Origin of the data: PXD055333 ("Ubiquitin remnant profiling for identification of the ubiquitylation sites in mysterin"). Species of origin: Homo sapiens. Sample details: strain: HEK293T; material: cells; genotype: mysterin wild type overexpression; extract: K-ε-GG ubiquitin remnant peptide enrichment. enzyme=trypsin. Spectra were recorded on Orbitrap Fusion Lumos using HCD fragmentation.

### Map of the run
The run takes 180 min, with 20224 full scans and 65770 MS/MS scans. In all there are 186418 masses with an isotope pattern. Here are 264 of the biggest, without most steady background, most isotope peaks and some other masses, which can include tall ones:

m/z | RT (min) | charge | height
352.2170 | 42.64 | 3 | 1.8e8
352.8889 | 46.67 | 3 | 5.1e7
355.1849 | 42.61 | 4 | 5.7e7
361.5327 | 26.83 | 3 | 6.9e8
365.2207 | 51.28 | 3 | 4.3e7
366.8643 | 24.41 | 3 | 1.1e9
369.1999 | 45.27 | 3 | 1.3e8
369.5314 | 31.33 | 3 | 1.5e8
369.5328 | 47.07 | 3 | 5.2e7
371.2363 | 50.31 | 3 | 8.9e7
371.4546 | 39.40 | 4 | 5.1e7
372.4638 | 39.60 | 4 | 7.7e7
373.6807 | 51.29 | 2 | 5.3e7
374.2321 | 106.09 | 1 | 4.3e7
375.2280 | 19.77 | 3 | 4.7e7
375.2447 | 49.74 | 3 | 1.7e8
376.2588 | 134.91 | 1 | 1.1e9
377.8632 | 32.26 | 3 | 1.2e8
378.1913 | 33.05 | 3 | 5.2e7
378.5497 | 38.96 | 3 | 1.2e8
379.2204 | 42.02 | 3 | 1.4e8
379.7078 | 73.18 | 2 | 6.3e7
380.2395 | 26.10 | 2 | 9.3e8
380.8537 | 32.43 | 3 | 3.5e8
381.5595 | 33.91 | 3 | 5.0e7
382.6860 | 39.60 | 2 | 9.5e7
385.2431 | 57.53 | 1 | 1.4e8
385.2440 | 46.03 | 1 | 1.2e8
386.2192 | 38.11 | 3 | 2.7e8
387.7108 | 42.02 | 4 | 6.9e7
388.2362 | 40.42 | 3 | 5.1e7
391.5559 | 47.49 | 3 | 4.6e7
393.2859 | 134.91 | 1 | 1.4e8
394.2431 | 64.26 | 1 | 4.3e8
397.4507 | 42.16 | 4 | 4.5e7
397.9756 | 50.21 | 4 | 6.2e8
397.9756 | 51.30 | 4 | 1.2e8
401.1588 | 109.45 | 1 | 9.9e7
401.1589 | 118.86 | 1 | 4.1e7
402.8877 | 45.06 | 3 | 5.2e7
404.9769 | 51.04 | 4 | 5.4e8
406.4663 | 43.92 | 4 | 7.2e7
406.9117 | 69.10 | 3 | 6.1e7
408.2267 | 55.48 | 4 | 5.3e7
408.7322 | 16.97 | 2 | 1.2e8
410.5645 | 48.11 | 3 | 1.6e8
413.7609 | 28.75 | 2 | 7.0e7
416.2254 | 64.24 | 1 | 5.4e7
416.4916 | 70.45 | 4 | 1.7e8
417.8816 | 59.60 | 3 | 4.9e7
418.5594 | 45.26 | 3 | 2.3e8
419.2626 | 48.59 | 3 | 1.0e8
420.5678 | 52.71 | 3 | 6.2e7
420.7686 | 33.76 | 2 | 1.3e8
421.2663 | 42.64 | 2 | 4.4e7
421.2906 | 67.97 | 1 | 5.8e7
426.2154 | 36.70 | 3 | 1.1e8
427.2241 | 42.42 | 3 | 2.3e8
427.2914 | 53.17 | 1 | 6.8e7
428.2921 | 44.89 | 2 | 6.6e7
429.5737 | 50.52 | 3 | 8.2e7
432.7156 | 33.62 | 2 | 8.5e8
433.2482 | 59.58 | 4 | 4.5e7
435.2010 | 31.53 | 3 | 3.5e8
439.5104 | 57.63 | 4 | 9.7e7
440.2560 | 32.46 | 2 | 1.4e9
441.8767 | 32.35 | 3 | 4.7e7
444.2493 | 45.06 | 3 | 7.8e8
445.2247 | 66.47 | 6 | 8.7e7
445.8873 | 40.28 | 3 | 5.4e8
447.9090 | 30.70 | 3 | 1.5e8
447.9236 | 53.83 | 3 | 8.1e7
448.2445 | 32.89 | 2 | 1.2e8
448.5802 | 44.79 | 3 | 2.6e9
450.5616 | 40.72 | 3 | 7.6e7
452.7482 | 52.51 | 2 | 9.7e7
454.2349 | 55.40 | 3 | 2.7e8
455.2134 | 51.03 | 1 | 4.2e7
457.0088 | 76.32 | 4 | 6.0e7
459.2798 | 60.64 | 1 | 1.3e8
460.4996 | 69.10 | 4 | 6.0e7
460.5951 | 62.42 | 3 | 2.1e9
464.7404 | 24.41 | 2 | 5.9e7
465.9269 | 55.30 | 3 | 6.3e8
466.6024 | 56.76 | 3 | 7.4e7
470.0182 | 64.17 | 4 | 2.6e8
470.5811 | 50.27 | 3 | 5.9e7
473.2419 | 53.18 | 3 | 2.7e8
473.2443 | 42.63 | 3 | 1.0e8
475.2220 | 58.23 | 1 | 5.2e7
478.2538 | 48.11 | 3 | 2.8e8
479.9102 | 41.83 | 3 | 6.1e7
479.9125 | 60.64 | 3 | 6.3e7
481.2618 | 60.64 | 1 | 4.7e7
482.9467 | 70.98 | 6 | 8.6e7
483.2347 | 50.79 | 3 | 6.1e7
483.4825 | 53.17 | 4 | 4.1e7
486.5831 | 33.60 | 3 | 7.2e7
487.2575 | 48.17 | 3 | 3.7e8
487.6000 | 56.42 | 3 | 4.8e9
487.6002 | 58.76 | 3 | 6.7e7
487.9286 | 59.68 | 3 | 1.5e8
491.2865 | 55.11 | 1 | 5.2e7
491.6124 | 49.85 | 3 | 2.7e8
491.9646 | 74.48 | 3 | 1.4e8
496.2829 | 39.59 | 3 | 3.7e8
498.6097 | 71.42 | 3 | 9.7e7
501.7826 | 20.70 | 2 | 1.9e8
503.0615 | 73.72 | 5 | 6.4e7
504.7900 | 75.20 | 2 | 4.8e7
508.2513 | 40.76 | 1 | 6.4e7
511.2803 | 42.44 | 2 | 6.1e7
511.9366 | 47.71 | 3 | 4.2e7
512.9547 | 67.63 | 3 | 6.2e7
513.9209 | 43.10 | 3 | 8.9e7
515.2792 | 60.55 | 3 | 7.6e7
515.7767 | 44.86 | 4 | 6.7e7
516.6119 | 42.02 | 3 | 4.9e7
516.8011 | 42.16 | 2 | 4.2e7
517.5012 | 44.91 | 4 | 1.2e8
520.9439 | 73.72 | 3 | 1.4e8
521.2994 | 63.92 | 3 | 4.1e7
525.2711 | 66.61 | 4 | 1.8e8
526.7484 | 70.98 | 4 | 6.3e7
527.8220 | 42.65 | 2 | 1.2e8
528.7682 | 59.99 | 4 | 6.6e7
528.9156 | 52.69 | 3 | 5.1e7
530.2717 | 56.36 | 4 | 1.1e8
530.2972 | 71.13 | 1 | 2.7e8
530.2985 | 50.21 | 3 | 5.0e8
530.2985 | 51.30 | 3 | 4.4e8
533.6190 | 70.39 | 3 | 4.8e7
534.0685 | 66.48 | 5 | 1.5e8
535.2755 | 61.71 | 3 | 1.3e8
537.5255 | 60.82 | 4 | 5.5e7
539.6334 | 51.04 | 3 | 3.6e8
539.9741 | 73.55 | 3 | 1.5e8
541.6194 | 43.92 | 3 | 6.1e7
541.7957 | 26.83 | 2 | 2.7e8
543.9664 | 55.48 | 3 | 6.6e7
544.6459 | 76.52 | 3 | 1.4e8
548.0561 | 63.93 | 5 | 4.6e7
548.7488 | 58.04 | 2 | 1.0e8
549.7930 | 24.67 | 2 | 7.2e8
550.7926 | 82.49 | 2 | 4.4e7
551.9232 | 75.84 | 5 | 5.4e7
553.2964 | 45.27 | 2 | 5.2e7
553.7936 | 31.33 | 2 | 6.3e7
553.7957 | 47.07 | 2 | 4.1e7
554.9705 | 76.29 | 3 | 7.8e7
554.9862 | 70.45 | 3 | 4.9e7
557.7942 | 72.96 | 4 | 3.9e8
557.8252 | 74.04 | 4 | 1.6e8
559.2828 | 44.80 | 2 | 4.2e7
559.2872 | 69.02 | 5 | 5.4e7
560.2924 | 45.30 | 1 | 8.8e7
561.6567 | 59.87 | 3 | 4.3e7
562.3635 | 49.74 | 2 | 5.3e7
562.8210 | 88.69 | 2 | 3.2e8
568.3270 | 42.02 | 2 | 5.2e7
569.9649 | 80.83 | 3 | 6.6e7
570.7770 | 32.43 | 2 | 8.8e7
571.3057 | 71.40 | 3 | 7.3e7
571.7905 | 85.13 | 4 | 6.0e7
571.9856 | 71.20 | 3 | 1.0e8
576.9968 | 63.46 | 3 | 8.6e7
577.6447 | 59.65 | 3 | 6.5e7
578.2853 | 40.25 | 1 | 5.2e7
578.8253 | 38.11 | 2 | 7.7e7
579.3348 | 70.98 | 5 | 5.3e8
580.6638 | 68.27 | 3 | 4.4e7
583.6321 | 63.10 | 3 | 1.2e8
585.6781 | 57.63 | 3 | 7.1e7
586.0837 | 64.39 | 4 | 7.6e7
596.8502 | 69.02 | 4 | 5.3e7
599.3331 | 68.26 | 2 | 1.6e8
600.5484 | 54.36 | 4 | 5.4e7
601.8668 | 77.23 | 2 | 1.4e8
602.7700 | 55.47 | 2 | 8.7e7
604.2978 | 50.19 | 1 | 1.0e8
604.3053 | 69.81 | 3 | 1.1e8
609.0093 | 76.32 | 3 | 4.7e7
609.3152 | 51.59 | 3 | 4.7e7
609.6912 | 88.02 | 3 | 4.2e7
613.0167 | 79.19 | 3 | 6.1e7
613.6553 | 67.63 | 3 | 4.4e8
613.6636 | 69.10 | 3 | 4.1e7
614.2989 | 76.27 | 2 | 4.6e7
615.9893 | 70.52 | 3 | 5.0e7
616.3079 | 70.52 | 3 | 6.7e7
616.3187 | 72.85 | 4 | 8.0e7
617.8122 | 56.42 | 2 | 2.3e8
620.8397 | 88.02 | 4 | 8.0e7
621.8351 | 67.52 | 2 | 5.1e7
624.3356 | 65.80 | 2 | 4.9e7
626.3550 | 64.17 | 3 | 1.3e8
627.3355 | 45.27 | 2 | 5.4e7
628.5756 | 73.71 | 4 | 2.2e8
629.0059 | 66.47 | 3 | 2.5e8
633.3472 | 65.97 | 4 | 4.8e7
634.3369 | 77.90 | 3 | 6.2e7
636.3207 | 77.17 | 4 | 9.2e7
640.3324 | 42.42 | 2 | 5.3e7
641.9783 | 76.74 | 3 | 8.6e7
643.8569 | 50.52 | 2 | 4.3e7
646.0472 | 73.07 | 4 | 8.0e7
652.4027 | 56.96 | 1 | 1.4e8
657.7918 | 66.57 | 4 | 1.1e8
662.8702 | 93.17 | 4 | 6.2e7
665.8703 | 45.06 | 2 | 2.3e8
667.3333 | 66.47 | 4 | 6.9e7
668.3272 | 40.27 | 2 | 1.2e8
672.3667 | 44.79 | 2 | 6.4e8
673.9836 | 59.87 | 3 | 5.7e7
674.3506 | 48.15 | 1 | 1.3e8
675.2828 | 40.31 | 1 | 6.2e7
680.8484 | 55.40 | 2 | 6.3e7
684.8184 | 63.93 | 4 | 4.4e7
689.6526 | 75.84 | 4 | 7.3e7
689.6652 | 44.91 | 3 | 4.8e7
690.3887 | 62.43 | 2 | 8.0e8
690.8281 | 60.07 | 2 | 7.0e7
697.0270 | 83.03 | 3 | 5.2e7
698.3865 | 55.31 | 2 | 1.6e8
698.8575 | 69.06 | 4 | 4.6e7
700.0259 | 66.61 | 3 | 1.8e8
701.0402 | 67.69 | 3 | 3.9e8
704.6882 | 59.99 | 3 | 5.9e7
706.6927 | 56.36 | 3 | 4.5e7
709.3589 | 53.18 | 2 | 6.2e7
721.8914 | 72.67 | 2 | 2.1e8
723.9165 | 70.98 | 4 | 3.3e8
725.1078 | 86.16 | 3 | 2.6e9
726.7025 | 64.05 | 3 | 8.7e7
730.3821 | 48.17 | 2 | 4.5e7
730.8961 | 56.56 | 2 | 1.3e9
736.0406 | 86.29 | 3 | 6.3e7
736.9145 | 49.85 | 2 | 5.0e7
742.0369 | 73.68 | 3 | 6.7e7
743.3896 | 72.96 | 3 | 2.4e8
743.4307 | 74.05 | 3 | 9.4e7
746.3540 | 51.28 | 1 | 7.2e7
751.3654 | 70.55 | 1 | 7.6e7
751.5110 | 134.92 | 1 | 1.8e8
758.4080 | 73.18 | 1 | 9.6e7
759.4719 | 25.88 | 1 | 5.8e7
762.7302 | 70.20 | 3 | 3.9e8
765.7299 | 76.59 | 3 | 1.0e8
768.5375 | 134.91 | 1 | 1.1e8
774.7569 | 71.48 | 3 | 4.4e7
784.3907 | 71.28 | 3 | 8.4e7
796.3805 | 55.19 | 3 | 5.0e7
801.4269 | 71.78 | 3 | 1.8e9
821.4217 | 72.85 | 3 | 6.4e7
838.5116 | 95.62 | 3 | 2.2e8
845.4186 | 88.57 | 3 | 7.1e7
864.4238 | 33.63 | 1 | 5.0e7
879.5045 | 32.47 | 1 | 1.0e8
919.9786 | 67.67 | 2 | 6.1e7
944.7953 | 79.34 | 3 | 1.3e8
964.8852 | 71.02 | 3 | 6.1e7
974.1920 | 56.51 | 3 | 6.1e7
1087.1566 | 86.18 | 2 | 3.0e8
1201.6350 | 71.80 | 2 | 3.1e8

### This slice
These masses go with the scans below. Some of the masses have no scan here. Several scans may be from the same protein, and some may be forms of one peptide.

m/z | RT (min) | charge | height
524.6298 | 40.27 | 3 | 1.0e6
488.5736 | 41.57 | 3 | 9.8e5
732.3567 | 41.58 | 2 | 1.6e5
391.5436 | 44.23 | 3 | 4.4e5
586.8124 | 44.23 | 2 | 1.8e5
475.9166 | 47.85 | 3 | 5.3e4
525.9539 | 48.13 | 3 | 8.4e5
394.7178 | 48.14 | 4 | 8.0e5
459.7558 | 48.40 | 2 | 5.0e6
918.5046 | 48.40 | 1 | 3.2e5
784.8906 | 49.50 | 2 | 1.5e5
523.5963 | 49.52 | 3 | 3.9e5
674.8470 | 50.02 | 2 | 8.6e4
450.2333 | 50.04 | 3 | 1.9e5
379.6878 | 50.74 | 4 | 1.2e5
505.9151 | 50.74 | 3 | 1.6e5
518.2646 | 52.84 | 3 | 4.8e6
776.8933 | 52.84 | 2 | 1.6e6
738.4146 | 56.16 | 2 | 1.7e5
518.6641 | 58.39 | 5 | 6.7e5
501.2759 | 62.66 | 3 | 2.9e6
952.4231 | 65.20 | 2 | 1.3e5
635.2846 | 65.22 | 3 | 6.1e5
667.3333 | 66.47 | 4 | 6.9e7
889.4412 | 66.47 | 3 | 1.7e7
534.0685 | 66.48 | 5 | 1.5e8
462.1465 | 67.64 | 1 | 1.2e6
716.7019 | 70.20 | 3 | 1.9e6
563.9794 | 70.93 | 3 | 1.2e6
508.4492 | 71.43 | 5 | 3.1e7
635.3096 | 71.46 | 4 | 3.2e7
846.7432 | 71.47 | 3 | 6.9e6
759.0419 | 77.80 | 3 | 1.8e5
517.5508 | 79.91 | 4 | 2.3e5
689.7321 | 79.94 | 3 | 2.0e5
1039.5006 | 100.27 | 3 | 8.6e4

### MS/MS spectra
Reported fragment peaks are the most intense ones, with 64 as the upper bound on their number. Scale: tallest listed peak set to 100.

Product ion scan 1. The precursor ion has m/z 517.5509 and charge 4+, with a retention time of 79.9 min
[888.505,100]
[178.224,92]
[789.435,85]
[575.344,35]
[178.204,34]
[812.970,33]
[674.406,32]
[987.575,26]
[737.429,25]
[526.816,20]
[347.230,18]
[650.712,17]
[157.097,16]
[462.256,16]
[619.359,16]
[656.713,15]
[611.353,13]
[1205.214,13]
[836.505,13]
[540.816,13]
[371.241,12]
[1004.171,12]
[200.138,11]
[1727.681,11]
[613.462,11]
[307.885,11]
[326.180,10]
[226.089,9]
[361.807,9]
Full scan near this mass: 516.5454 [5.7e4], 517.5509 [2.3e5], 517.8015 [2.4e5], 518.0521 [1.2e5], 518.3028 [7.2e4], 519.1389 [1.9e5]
Matched peaks:
b2	157.097
internal AK	200.138
y3	347.230
y4	462.256
b10^2+	540.816
y5	575.344
y18^3+	656.713
y6	674.406
internal PGLQK[+114.0429]V	737.429
y7	789.435
y14^2+	812.970
y8	888.505
y9	987.575
Peptide call: VGSAKPGLQK[+114.0429]VVDVLDSIK (prob. 0.95)
From: Carbonic anhydrase 2 (CA2, P00918)

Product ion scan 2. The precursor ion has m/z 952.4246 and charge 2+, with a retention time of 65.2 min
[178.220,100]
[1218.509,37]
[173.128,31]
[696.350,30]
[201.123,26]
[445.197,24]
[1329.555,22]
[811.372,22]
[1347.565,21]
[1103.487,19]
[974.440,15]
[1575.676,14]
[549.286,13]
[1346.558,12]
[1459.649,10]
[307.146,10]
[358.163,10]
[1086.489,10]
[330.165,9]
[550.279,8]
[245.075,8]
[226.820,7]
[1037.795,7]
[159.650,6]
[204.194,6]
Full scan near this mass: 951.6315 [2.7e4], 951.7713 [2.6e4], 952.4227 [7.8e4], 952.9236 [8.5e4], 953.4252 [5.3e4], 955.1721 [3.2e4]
Matched peaks:
a2	173.128
b2	201.123
internal ED	245.075
y2	307.146
b3	330.165
internal LED	358.163
b4	445.197
y3	549.286
y4	696.350
y5	811.372
y6	974.440
y7	1103.487
y8	1218.509
y9-NH3	1329.555
y9	1346.558
y10	1459.649
Peptide call: SLEDLQDEYDFK[+114.0429]C[+57.0215]K (prob. 0.99)
From: Signal transducer and activator of transcription 1-alpha/beta (STAT1, P42224)

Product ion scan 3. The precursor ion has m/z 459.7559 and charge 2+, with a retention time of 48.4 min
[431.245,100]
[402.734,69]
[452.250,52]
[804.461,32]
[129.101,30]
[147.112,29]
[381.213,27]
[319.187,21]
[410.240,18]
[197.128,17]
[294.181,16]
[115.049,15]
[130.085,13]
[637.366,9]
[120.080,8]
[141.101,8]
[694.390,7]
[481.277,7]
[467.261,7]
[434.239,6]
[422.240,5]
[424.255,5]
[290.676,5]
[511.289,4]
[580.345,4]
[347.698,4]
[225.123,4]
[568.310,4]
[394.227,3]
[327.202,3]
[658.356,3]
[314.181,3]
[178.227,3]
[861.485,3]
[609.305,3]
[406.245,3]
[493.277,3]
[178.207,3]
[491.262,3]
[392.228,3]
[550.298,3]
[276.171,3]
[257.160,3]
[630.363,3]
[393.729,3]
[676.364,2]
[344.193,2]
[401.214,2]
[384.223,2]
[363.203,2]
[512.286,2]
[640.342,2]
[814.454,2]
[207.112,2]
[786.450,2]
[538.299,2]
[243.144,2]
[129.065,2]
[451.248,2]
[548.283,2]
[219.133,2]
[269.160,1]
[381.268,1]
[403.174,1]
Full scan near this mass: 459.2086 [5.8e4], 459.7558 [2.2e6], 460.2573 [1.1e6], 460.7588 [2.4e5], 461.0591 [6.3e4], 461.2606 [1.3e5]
Matched peaks:
imm F	120.080
y1-H2O	129.101
y1-NH3	130.085
y1	147.112
a2	197.128
b2-H2O	207.112
b2	225.123
y2-H2O	276.171
y2	294.181
y5^2+	347.698
y3-H2O	363.203
y3	381.213
internal K[+114.0429]AS	401.214
y4-H2O	434.239
y4	452.250
b3	467.261
b4	538.299
internal K[+114.0429]ASF	548.283
y5	694.390
Peptide call: [-17.0265]-QIK[+114.0429]ASFK (prob. 0.85); alternatively another sequence or form (prob. 0.15)
From: Carbonic anhydrase 2 (CA2, P00918)

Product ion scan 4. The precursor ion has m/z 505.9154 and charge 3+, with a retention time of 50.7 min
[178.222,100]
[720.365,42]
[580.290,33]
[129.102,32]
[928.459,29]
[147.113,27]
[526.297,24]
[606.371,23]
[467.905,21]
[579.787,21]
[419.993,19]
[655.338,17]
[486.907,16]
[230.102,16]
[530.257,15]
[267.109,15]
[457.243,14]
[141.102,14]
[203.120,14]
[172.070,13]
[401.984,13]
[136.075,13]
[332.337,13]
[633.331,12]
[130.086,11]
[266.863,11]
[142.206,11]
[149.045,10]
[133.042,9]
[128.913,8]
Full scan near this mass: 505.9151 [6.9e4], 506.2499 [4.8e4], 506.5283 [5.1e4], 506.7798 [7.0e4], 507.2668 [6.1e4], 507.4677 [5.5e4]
Matched peaks:
y1-H2O	129.102
y1-NH3	130.086
imm C(cam)	133.042
y1	147.113
b3	457.243
y4	526.297
y8^2+	530.257
y9^2+	579.787
y5	655.338
y7	928.459
Peptide call: DK[+114.0429]VMC[+57.0215]IEHEIK (prob. 0.99)
From: Signal transducer and activator of transcription 1-alpha/beta (STAT1, P42224)

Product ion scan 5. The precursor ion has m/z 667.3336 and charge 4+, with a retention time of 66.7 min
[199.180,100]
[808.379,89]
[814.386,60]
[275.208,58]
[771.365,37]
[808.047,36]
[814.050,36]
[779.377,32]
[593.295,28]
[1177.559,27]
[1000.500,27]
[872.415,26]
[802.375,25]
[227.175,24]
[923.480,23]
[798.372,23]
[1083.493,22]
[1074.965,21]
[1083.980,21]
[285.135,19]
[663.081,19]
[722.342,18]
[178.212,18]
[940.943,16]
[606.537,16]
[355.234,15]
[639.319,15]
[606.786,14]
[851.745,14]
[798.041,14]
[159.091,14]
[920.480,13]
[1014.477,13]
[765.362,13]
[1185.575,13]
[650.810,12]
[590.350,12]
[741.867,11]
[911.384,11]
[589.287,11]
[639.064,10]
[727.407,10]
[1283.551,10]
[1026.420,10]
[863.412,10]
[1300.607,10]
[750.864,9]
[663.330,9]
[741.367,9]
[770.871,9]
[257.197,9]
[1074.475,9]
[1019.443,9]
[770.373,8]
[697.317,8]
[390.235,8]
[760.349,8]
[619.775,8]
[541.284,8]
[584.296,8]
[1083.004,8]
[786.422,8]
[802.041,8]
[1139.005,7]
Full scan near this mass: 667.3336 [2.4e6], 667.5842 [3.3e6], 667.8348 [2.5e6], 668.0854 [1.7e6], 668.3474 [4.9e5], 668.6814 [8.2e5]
Matched peaks:
imm W	159.091
a2	199.180
b2	227.175
y2-H2O	257.197
y2	275.208
internal FH	285.135
b3	355.234
y3	390.235
y11-H2O^2+	584.296
y5	590.350
y11^2+	593.295
y22^4+	639.064
y22^4+ isotope	639.319
y12^2+	650.810
precursor-NH3^4+	663.081
precursor-NH3^4+ isotope	663.330
y19^3+	722.342
y6	727.407
b12^2+	741.367
y14-H2O^2+	741.867
y14^2+	750.864
y15-H2O^2+	770.373
y15-NH3^2+	770.871
y20^3+	771.365
y15^2+	779.377
b6	786.422
b21^3+	798.041
b21^3+ isotope	798.372
y21^3+	814.050
y21^3+ isotope	814.386
y22^3+	851.745
y16-H2O^2+	863.412
y16^2+	872.415
b7	923.480
y17^2+	940.943
y9	1000.500
y18^2+	1014.477
y19^2+	1083.004
y11	1185.575
y12	1300.607
Peptide call: LIQFHFHWGSLDGQGSEHTVDKK (prob. 0.99)
From: Carbonic anhydrase 2 (CA2, P00918)

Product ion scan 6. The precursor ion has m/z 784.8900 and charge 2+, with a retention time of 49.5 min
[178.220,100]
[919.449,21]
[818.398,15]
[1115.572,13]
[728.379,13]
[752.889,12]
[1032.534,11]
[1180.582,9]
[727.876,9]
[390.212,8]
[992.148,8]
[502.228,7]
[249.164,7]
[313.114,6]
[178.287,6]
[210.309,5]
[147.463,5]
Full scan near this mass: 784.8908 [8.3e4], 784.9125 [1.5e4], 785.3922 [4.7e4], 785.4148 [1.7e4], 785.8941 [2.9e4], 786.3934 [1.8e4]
Matched peaks:
b2	390.212
precursor-CH4SO^2+	752.889
y8	818.398
y9	919.449
y10	1032.534
y11-CH4SO	1115.572
Peptide call: K[+114.0429]FM[+15.9949]ITGGNLQDSK (prob. 0.90)
From: Deoxyribonuclease TATDN1 (TATDN1, Q6P1N9)

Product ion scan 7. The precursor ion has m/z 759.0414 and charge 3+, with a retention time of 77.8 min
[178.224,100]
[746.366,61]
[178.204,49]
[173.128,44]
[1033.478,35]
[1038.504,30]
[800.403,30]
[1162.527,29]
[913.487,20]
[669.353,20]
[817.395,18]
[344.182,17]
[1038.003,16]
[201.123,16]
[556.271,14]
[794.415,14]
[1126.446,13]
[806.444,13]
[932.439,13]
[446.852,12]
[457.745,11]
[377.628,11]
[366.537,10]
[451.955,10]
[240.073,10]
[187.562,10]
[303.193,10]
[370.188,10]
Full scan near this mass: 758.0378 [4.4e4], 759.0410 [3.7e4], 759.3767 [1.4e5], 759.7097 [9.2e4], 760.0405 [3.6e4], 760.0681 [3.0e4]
Matched peaks:
a2	173.128
b2	201.123
internal IET	344.182
b6-NH3^2+	370.188
internal PSEK[+114.0429]	556.271
internal PSEK[+114.0429]L	669.353
y6	746.366
internal PSEK[+114.0429]LM	800.403
y7	817.395
y8	932.439
y9	1033.478
y17^2+	1038.003
y17^2+ isotope	1038.504
y10	1162.527
Peptide call: SIPSEK[+114.0429]LMIETDAPWC[+57.0215]GVK (prob. 0.90)
From: Deoxyribonuclease TATDN1 (TATDN1, Q6P1N9)

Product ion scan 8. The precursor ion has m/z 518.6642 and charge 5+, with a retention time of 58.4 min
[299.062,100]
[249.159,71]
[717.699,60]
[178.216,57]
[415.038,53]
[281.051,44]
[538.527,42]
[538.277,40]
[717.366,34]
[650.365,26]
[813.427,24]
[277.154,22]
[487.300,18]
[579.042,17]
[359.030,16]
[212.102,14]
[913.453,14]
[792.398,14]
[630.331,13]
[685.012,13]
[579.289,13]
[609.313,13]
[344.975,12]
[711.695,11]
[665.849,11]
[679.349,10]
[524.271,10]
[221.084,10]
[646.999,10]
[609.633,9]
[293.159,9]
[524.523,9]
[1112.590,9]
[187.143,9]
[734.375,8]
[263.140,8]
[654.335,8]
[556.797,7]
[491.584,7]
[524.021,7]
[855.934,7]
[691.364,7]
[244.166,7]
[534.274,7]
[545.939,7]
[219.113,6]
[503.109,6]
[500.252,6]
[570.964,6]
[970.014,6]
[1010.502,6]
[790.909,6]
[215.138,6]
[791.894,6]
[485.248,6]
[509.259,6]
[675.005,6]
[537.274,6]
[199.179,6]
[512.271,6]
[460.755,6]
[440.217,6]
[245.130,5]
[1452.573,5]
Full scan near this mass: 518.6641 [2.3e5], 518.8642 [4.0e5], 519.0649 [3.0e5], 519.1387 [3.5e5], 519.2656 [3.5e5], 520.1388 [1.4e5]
Matched peaks:
y2	244.166
a2	249.159
b2	277.154
b3	440.217
y4	487.300
b4	537.274
y8^2+	556.797
y13^3+	570.964
y9^2+	630.331
y15^3+	646.999
y5	650.365
y10^2+	665.849
y16^3+	685.012
y17^3+	717.366
y17^3+ isotope	717.699
y11^2+	734.375
y12^2+	791.894
y6	813.427
y13^2+	855.934
y14^2+	913.453
y8	1112.590
Peptide call: YLYPNIDKDHAFGK[+114.0429]YYSRPK (prob. 0.99)
From: Signal transducer and activator of transcription 1-alpha/beta (STAT1, P42224)

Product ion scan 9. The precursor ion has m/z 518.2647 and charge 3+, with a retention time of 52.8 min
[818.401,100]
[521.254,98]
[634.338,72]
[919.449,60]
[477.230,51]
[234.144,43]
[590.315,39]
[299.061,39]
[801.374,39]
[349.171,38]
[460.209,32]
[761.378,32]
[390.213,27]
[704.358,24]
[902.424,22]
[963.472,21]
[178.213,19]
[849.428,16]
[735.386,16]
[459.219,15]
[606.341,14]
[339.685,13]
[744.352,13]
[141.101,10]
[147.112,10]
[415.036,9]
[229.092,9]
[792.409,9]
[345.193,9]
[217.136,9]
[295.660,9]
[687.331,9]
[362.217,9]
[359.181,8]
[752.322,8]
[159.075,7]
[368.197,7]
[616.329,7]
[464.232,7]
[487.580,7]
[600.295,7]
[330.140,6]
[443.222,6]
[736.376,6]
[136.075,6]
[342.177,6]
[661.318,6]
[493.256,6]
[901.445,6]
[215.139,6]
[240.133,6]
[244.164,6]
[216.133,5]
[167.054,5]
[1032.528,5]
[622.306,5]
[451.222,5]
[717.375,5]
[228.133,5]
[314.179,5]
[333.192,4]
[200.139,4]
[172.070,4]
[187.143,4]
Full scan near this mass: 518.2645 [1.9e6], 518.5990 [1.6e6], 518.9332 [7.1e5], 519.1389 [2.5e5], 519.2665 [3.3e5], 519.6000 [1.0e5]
Against scan 6, the neutral mass is about 15.99 Da lighter. The peaks in common include that scan's b2, y8, y9 and y10.
Matched peaks:
y1	147.112
internal TG	159.075
internal GN	172.070
internal IT-CO	187.143
internal NL-CO	200.139
internal IT	215.139
y2-H2O	216.133
internal NL	228.133
internal GGN	229.092
y2	234.144
y5^2+	295.660
internal TGGN	330.140
internal GGNL	342.177
y3	349.171
a2	362.217
b5^2+	368.197
b2	390.213
y9-H2O^2+	451.222
y4-H2O	459.219
y4-NH3	460.209
y4	477.230
a3	493.256
b3	521.254
y5	590.315
a4	606.341
b4-H2O	616.329
b4	634.338
y6-NH3	687.331
y6	704.358
b5-H2O	717.375
b5	735.386
y7-NH3	744.352
y7	761.378
b6	792.409
y8-NH3	801.374
y8	818.401
b7	849.428
y9-H2O	901.445
y9-NH3	902.424
y9	919.449
b8	963.472
y10	1032.528
Peptide call: K[+114.0429]FMITGGNLQDSK (prob. 0.99)
From: Deoxyribonuclease TATDN1 (TATDN1, Q6P1N9)

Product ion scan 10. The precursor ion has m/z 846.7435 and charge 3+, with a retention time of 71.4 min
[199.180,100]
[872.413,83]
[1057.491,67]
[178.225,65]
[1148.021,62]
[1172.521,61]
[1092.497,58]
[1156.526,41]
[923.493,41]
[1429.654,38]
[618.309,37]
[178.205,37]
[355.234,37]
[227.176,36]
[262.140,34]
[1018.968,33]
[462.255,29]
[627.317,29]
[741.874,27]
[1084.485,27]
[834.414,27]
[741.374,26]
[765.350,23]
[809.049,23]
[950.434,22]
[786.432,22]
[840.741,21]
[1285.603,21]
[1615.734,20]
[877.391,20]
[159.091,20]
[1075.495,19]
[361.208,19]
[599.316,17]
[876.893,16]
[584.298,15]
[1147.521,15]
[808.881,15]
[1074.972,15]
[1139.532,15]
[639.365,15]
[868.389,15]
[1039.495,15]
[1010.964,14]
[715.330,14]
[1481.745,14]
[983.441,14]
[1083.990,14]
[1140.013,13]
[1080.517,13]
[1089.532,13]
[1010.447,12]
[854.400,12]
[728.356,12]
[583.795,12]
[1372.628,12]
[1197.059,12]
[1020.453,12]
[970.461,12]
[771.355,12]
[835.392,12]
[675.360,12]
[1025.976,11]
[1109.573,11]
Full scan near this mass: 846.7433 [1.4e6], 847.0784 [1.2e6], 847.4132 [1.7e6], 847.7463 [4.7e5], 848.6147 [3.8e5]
Compared with scan 5, this peptide measures about 128.10 Da lighter. Recurring here: scan 5's b2, b3, b6, b7 and b12^2+. Moved by the same mass: scan 5's y3 to 262.140 (y2 here), y5 to 462.255 (y4 here), y6 to 599.316 (y5 here), y9 to 872.413 (y8 here), y11 to 1057.491 (y10 here).
Matched peaks:
imm W	159.091
a2	199.180
b2	227.176
y2	262.140
b3	355.234
y3	361.208
y4	462.255
b9^2+	583.795
b9^2+ isotope	584.298
y5	599.316
b10-H2O^2+	618.309
b10^2+	627.317
b5	639.365
y14^2+	715.330
y6	728.356
b12^2+	741.374
b12^2+ isotope	741.874
y20^3+	771.355
b6	786.432
y21^3+	809.049
precursor-H2O^3+	840.741
y8-H2O	854.400
y16-NH3^2+	868.389
y8	872.413
y16^2+	876.893
y16^2+ isotope	877.391
b7	923.493
y17^2+	950.434
b17^2+	970.461
y9-NH3	983.441
y18-NH3^2+	1010.447
y18^2+	1018.968
y10-H2O	1039.495
y10	1057.491
b19-H2O^2+	1080.517
y19-NH3^2+	1083.990
y19-NH3^2+ isotope	1084.485
y19^2+	1092.497
b8	1109.573
y20-H2O^2+	1147.521
y20-NH3^2+	1148.021
y20^2+	1156.526
y11	1172.521
y12	1285.603
y13	1372.628
y14	1429.654
b12	1481.745
y15	1615.734
Peptide call: LIQFHFHWGSLDGQGSEHTVDK (prob. 0.99)
From: Carbonic anhydrase 2 (CA2, P00918)

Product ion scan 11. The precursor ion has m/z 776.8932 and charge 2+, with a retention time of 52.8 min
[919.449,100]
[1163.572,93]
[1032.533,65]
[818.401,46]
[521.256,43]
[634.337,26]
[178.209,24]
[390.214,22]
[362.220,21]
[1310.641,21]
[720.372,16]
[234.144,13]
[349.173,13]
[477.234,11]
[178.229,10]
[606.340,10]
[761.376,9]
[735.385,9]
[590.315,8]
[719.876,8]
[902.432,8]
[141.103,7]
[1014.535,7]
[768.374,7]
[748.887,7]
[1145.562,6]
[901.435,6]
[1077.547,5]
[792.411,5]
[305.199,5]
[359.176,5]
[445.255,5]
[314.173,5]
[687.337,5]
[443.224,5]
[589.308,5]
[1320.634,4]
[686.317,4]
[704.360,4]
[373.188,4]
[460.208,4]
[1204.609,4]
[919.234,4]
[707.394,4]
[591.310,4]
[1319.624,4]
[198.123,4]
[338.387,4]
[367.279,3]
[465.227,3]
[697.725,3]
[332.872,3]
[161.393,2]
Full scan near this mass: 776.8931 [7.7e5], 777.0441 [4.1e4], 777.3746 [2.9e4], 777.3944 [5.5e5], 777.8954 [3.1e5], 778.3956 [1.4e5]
Same neutral mass as scan 9, in a different charge state and at about the same time. The peaks in common include scan 9's y3, y4, y5, y6, y7, y8, y9 and y10.
Matched peaks:
y2	234.144
y3	349.173
a2	362.220
b2-NH3	373.188
b2	390.214
y4-NH3	460.208
y4	477.234
b3	521.256
y5	590.315
a4	606.340
b4	634.337
y6-NH3	687.337
y6	704.360
a5	707.394
b5	735.385
y7	761.376
precursor-NH3^2+	768.374
b6	792.411
y8	818.401
y9-H2O	901.435
y9-NH3	902.432
y9	919.449
y10-H2O	1014.535
y10	1032.533
y11-H2O	1145.562
y11	1163.572
b10	1204.609
y12	1310.641
b11	1319.624
b11 isotope	1320.634
Peptide call: K[+114.0429]FMITGGNLQDSK (prob. 0.99)
From: Deoxyribonuclease TATDN1 (TATDN1, Q6P1N9)

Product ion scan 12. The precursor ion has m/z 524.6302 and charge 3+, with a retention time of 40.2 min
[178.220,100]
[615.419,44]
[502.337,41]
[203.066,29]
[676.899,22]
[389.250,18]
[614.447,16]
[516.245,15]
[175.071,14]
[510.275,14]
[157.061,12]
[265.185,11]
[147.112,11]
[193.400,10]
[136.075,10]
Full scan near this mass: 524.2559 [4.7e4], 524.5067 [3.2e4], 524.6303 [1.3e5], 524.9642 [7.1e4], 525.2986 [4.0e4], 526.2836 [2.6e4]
Matched peaks:
y1	147.112
a2	175.071
b2	203.066
y2	389.250
y3	502.337
y4	615.419
y10-NH3^2+	676.899
Peptide call: SDQKQEQLLLK[+114.0429]K (prob. 0.85); alternatively another sequence or form (prob. 0.15)
From: Signal transducer and activator of transcription 1-alpha/beta (STAT1, P42224)

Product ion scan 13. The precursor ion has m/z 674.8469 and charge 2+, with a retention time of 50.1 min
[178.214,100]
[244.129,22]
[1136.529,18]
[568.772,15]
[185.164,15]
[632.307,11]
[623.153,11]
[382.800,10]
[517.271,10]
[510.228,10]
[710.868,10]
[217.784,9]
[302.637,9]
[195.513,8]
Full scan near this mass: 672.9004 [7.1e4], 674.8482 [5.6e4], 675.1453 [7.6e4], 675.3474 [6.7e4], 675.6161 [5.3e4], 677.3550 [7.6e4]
Matched peaks:
a2	185.164
y4	517.271
y8^2+	568.772
y5	632.307
y8	1136.529
Peptide call: VLFDK[+114.0429]DVNER (prob. 0.90)
From: Signal transducer and activator of transcription 1-alpha/beta (STAT1, P42224)

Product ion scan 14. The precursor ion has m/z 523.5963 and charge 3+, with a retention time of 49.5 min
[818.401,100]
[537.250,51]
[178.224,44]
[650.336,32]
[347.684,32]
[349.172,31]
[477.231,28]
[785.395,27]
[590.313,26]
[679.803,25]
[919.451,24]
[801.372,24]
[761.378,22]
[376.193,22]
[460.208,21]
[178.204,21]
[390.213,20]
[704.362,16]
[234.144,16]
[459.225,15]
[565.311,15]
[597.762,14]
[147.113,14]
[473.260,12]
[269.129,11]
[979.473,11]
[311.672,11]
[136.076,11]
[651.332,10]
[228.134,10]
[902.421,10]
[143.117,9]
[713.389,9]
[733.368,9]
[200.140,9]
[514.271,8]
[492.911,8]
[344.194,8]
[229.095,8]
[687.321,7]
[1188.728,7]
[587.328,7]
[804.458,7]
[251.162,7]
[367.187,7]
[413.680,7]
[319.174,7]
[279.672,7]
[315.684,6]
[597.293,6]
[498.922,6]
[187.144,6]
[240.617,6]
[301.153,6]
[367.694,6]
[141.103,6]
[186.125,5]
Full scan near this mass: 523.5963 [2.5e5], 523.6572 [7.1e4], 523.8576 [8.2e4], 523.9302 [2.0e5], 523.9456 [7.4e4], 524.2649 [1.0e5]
The same neutral mass as scan 6, at another charge and at about the same time. The peaks in common include that scan's b2, y8 and y9.
Matched peaks:
y1	147.113
internal NL-CO	200.140
internal NL	228.134
internal GGN	229.095
y2	234.144
b3^2+	269.129
y3	349.172
b5-H2O^2+	367.187
b5^2+	376.193
b2	390.213
y4-H2O	459.225
y4-NH3	460.208
y4	477.231
b3	537.250
y5	590.313
b4	650.336
y6-NH3	687.321
y6	704.362
b5-H2O	733.368
y7	761.378
y8-NH3	801.372
y8	818.401
y9-NH3	902.421
y9	919.451
b8	979.473
Peptide call: K[+114.0429]FM[+15.9949]ITGGNLQDSK (prob. 0.99)
From: Deoxyribonuclease TATDN1 (TATDN1, Q6P1N9)

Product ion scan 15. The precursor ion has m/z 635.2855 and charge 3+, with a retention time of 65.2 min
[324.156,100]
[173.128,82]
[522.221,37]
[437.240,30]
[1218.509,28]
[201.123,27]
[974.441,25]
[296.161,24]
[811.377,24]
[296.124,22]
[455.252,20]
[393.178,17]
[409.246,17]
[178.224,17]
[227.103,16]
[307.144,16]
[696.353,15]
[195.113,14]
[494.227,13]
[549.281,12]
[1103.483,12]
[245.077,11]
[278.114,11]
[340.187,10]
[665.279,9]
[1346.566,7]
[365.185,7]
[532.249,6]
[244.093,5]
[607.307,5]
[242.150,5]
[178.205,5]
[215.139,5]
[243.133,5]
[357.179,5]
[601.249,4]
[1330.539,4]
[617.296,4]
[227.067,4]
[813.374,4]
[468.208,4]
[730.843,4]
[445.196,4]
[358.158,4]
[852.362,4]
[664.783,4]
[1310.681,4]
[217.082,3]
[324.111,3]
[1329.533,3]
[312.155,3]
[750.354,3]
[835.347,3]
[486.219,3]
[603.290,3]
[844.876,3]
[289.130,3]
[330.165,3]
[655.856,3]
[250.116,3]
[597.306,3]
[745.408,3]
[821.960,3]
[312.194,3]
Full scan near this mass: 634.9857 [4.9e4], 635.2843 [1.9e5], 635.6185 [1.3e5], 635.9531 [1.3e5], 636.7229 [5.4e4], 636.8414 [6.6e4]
Same neutral mass as scan 2, at another charge and at about the same time. Shared peaks include that scan's y2, y3, y4, y5, y6, y7, y8 and y9.
Matched peaks:
a2	173.128
b2	201.123
y2-H2O	289.130
y2	307.144
b3-H2O	312.155
b3	330.165
internal DLQ	357.179
internal LED	358.158
b4	445.196
internal EDLQ	486.219
y3-NH3	532.249
y3	549.281
y8-NH3^2+	601.249
y9-H2O^2+	664.783
y9-NH3^2+	665.279
y4	696.353
y5	811.377
y12^2+	852.362
y6	974.441
y7	1103.483
y8	1218.509
y9-NH3	1329.533
y9-NH3 isotope	1330.539
y9	1346.566
Peptide call: SLEDLQDEYDFK[+114.0429]C[+57.0215]K (prob. 0.99)
From: Signal transducer and activator of transcription 1-alpha/beta (STAT1, P42224)

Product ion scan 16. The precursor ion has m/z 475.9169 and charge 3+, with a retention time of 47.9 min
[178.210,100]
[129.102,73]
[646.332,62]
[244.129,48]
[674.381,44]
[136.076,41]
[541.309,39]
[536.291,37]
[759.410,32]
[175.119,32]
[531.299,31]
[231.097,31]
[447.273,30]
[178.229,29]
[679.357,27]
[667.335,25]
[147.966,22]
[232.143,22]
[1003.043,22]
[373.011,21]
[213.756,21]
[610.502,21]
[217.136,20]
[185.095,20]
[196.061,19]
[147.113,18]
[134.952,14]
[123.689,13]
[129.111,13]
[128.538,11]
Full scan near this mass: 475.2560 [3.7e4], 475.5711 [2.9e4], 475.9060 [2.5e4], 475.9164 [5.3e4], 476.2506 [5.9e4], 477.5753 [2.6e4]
Matched peaks:
imm Y	136.076
y1	175.119
y3	531.299
b4	536.291
y4	646.332
b5	667.335
y5	759.410
Peptide call: KMYLMLDNK[+114.0429]R (prob. 0.99)
From: Signal transducer and activator of transcription 1-alpha/beta (STAT1, P42224)

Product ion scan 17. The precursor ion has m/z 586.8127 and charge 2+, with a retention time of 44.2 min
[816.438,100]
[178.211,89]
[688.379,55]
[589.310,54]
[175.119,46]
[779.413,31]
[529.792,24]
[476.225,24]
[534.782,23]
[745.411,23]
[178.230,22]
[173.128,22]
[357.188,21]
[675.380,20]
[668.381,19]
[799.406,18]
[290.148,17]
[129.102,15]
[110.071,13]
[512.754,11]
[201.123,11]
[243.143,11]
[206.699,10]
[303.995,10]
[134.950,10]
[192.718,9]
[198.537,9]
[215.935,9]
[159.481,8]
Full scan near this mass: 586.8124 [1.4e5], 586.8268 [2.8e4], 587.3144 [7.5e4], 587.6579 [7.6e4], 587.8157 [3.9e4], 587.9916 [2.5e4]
Matched peaks:
y1	175.119
y2	290.148
b2	357.188
y3	476.225
y7^2+	529.792
y4	589.310
y5	688.379
y6-NH3	799.406
y6	816.438
Peptide call: NK[+114.0429]QVLWDR (prob. 0.99)
From: Signal transducer and activator of transcription 1-alpha/beta (STAT1, P42224)

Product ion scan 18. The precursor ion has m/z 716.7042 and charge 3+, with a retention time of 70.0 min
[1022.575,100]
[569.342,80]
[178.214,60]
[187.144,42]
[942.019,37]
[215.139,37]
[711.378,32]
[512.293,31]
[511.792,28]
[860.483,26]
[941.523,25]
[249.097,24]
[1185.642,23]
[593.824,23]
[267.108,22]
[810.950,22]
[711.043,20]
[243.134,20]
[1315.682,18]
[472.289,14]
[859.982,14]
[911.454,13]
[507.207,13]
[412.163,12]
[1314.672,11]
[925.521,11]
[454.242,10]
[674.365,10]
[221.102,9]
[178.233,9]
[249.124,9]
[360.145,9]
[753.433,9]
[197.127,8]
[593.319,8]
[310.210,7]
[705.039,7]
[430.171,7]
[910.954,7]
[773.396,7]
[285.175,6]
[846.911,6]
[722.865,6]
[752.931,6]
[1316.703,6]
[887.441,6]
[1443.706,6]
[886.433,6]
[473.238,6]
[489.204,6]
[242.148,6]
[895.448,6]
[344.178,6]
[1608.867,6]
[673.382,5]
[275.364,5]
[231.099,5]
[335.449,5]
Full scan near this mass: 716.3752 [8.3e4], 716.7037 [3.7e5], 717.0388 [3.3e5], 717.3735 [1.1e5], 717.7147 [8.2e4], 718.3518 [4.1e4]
Matched peaks:
a2	187.144
b2-H2O	197.127
b2	215.139
internal TE	231.099
internal IE	243.134
internal FT	249.124
y5^2+	285.175
b3-H2O	310.210
internal PNK[+114.0429]	454.242
y4	472.289
internal EFTE	507.207
y8^2+	511.792
y8^2+ isotope	512.293
y5	569.342
y9^2+	593.319
b14^2+	887.441
y14^2+	910.954
y14^2+ isotope	911.454
y7	925.521
y8	1022.575
y9	1185.642
y10	1314.672
Peptide call: LTIEFTEEYPNK[+114.0429]PPTVR (prob. 0.99)
From: Ubiquitin-conjugating enzyme E2 A (UBE2A, P49459)

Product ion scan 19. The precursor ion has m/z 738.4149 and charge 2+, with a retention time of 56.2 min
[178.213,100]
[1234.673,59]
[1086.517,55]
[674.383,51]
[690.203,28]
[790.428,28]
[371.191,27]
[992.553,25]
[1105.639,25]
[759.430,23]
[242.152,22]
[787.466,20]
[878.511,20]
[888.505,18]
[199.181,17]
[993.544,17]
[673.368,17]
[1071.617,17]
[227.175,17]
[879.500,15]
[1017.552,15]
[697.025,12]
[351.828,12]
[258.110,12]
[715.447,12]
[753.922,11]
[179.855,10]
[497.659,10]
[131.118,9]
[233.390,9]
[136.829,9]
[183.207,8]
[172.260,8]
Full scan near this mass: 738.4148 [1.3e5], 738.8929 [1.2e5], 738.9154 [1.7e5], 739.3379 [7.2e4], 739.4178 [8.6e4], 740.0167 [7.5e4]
Matched peaks:
b2	242.152
b3	371.191
y5	715.447
y6	878.511
y7	992.553
y8	1105.639
y9	1234.673
Peptide call: LQELNYNLK[+114.0429]VK (prob. 0.75); alternatively LQELNYNLKVK[+114.0429] (prob. 0.25)
From: Signal transducer and activator of transcription 1-alpha/beta (STAT1, P42224)

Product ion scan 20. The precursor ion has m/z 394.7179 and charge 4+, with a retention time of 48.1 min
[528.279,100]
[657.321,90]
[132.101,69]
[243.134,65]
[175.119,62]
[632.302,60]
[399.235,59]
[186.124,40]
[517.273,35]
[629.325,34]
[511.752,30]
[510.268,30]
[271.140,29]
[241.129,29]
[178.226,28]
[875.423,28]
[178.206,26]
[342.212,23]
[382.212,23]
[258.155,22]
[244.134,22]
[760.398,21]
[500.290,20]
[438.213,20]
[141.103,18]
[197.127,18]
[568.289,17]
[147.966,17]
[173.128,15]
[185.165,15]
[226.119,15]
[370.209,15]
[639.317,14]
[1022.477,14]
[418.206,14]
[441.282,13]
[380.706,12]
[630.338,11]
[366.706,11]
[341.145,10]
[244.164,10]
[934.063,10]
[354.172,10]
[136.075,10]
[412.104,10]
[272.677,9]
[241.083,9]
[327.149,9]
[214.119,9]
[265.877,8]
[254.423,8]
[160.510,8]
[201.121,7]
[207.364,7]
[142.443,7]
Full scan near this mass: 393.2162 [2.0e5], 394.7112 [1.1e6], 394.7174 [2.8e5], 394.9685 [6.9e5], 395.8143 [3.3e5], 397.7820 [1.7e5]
Matched peaks:
y1	175.119
b2	342.212
y6^2+	380.706
y3	418.206
y7^2+	438.213
b3	441.282
y8^2+	511.752
y4	517.273
y9^2+	568.289
y5	632.302
y6	760.398
y7	875.423
y8	1022.477
Peptide call: VK[+114.0429]VLFDKDVNER (prob. 0.99)
From: Signal transducer and activator of transcription 1-alpha/beta (STAT1, P42224)

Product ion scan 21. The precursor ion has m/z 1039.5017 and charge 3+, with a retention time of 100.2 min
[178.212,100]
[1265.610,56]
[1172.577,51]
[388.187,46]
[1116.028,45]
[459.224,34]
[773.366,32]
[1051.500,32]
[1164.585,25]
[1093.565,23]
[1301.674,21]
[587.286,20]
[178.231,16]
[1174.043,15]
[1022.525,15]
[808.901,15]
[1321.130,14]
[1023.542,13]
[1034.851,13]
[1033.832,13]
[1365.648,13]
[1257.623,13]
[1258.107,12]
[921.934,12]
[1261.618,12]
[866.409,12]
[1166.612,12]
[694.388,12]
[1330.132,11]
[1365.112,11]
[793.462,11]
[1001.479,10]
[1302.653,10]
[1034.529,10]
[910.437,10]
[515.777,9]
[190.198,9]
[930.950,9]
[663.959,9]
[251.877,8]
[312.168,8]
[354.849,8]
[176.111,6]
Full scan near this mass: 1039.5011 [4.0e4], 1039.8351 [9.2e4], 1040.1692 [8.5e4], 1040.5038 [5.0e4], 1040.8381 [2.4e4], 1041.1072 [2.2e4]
Matched peaks:
b3	388.187
b4	459.224
b5	587.286
y6	694.388
b6	773.366
y7	793.462
y14^2+	808.901
y15^2+	866.409
y22^3+	910.437
y16-NH3^2+	921.934
y9	1022.525
precursor-NH3^3+	1033.832
y17^2+	1051.500
y10	1093.565
y18^2+	1116.028
y11	1164.585
y19^2+	1172.577
b9	1257.623
y20^2+	1265.610
y12	1301.674
y21-NH3^2+	1321.130
Peptide call: [-17.0265]-QYLAQWLEK[+114.0429]QDWEHAANDVSFATIR (prob. 0.99)
From: Signal transducer and activator of transcription 1-alpha/beta (STAT1, P42224)

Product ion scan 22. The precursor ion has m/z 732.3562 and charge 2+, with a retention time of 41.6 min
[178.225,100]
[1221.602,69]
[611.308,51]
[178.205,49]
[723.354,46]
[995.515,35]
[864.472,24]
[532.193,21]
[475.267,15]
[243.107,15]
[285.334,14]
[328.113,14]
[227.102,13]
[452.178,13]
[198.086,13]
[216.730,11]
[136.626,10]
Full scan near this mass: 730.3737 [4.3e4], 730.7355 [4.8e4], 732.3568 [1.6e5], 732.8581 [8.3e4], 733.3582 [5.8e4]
Matched peaks:
internal PE	227.102
b2	243.107
b4-NH3	452.178
y4	475.267
y9^2+	611.308
precursor-H2O^2+	723.354
y6	864.472
y7	995.515
y9	1221.602
Peptide call: QNPEMFK[+114.0429]QTAR (prob. 0.90)
From: Ubiquitin-conjugating enzyme E2 K (UBE2K, P61086)

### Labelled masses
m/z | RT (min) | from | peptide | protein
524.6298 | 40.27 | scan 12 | SDQKQEQLLLK[+114.0429]K | STAT1
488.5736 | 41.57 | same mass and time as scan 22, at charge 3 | QNPEMFK[+114.0429]QTAR | UBE2K
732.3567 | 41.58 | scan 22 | QNPEMFK[+114.0429]QTAR | UBE2K
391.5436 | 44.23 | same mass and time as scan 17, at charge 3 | NK[+114.0429]QVLWDR | STAT1
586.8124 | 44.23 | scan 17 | NK[+114.0429]QVLWDR | STAT1
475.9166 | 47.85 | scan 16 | KMYLMLDNK[+114.0429]R | STAT1
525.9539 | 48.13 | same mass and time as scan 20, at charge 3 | VK[+114.0429]VLFDKDVNER | STAT1
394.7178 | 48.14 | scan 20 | VK[+114.0429]VLFDKDVNER | STAT1
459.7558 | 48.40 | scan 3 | [-17.0265]-QIK[+114.0429]ASFK | CA2
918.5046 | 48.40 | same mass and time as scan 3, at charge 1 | [-17.0265]-QIK[+114.0429]ASFK | CA2
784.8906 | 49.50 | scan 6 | K[+114.0429]FM[+15.9949]ITGGNLQDSK | TATDN1
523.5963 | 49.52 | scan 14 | K[+114.0429]FM[+15.9949]ITGGNLQDSK | TATDN1
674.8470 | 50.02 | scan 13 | VLFDK[+114.0429]DVNER | STAT1
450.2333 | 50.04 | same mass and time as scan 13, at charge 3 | VLFDK[+114.0429]DVNER | STAT1
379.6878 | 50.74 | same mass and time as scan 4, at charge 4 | DK[+114.0429]VMC[+57.0215]IEHEIK | STAT1
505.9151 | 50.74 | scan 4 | DK[+114.0429]VMC[+57.0215]IEHEIK | STAT1
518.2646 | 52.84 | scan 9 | K[+114.0429]FMITGGNLQDSK | TATDN1
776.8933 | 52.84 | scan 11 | K[+114.0429]FMITGGNLQDSK | TATDN1
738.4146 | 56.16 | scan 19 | LQELNYNLK[+114.0429]VK (site uncertain) | STAT1
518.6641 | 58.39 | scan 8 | YLYPNIDKDHAFGK[+114.0429]YYSRPK | STAT1
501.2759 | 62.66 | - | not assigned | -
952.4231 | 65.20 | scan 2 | SLEDLQDEYDFK[+114.0429]C[+57.0215]K | STAT1
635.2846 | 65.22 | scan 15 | SLEDLQDEYDFK[+114.0429]C[+57.0215]K | STAT1
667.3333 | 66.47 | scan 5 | LIQFHFHWGSLDGQGSEHTVDKK | CA2
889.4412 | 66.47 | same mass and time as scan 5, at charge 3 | LIQFHFHWGSLDGQGSEHTVDKK | CA2
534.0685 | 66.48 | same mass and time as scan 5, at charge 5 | LIQFHFHWGSLDGQGSEHTVDKK | CA2
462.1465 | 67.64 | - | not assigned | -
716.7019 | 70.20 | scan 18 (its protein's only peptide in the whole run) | LTIEFTEEYPNK[+114.0429]PPTVR | UBE2A (rests on one peptide)
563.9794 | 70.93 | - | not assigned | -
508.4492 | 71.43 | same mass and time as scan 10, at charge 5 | LIQFHFHWGSLDGQGSEHTVDK | CA2
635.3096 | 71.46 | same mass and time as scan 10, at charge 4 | LIQFHFHWGSLDGQGSEHTVDK | CA2
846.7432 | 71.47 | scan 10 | LIQFHFHWGSLDGQGSEHTVDK | CA2
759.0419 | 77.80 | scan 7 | SIPSEK[+114.0429]LMIETDAPWC[+57.0215]GVK | TATDN1
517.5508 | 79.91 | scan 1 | VGSAKPGLQK[+114.0429]VVDVLDSIK | CA2
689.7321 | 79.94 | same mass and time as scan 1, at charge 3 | VGSAKPGLQK[+114.0429]VVDVLDSIK | CA2
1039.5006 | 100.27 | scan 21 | [-17.0265]-QYLAQWLEK[+114.0429]QDWEHAANDVSFATIR | STAT1

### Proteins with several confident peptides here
- Scans 1, 3, 5 and 10: 4 peptides of Carbonic anhydrase 2 (CA2, P00918). These scans cover residues 90-112, 149-167 and 254-260 of its 260 residues.
- Scans 2, 4, 8, 12, 13, 15, 16, 17, 19, 20 and 21: 10 peptides of Signal transducer and activator of transcription 1-alpha/beta (STAT1, P42224). These scans cover residues 32-56, 151-175, 190-210, 297-304, 351-371 and 666-685 of its 750 residues.
- Scans 6, 7, 9, 11 and 14: 2 peptides of Deoxyribonuclease TATDN1 (TATDN1, Q6P1N9). These scans cover residues 46-58 and 211-229 of its 297 residues.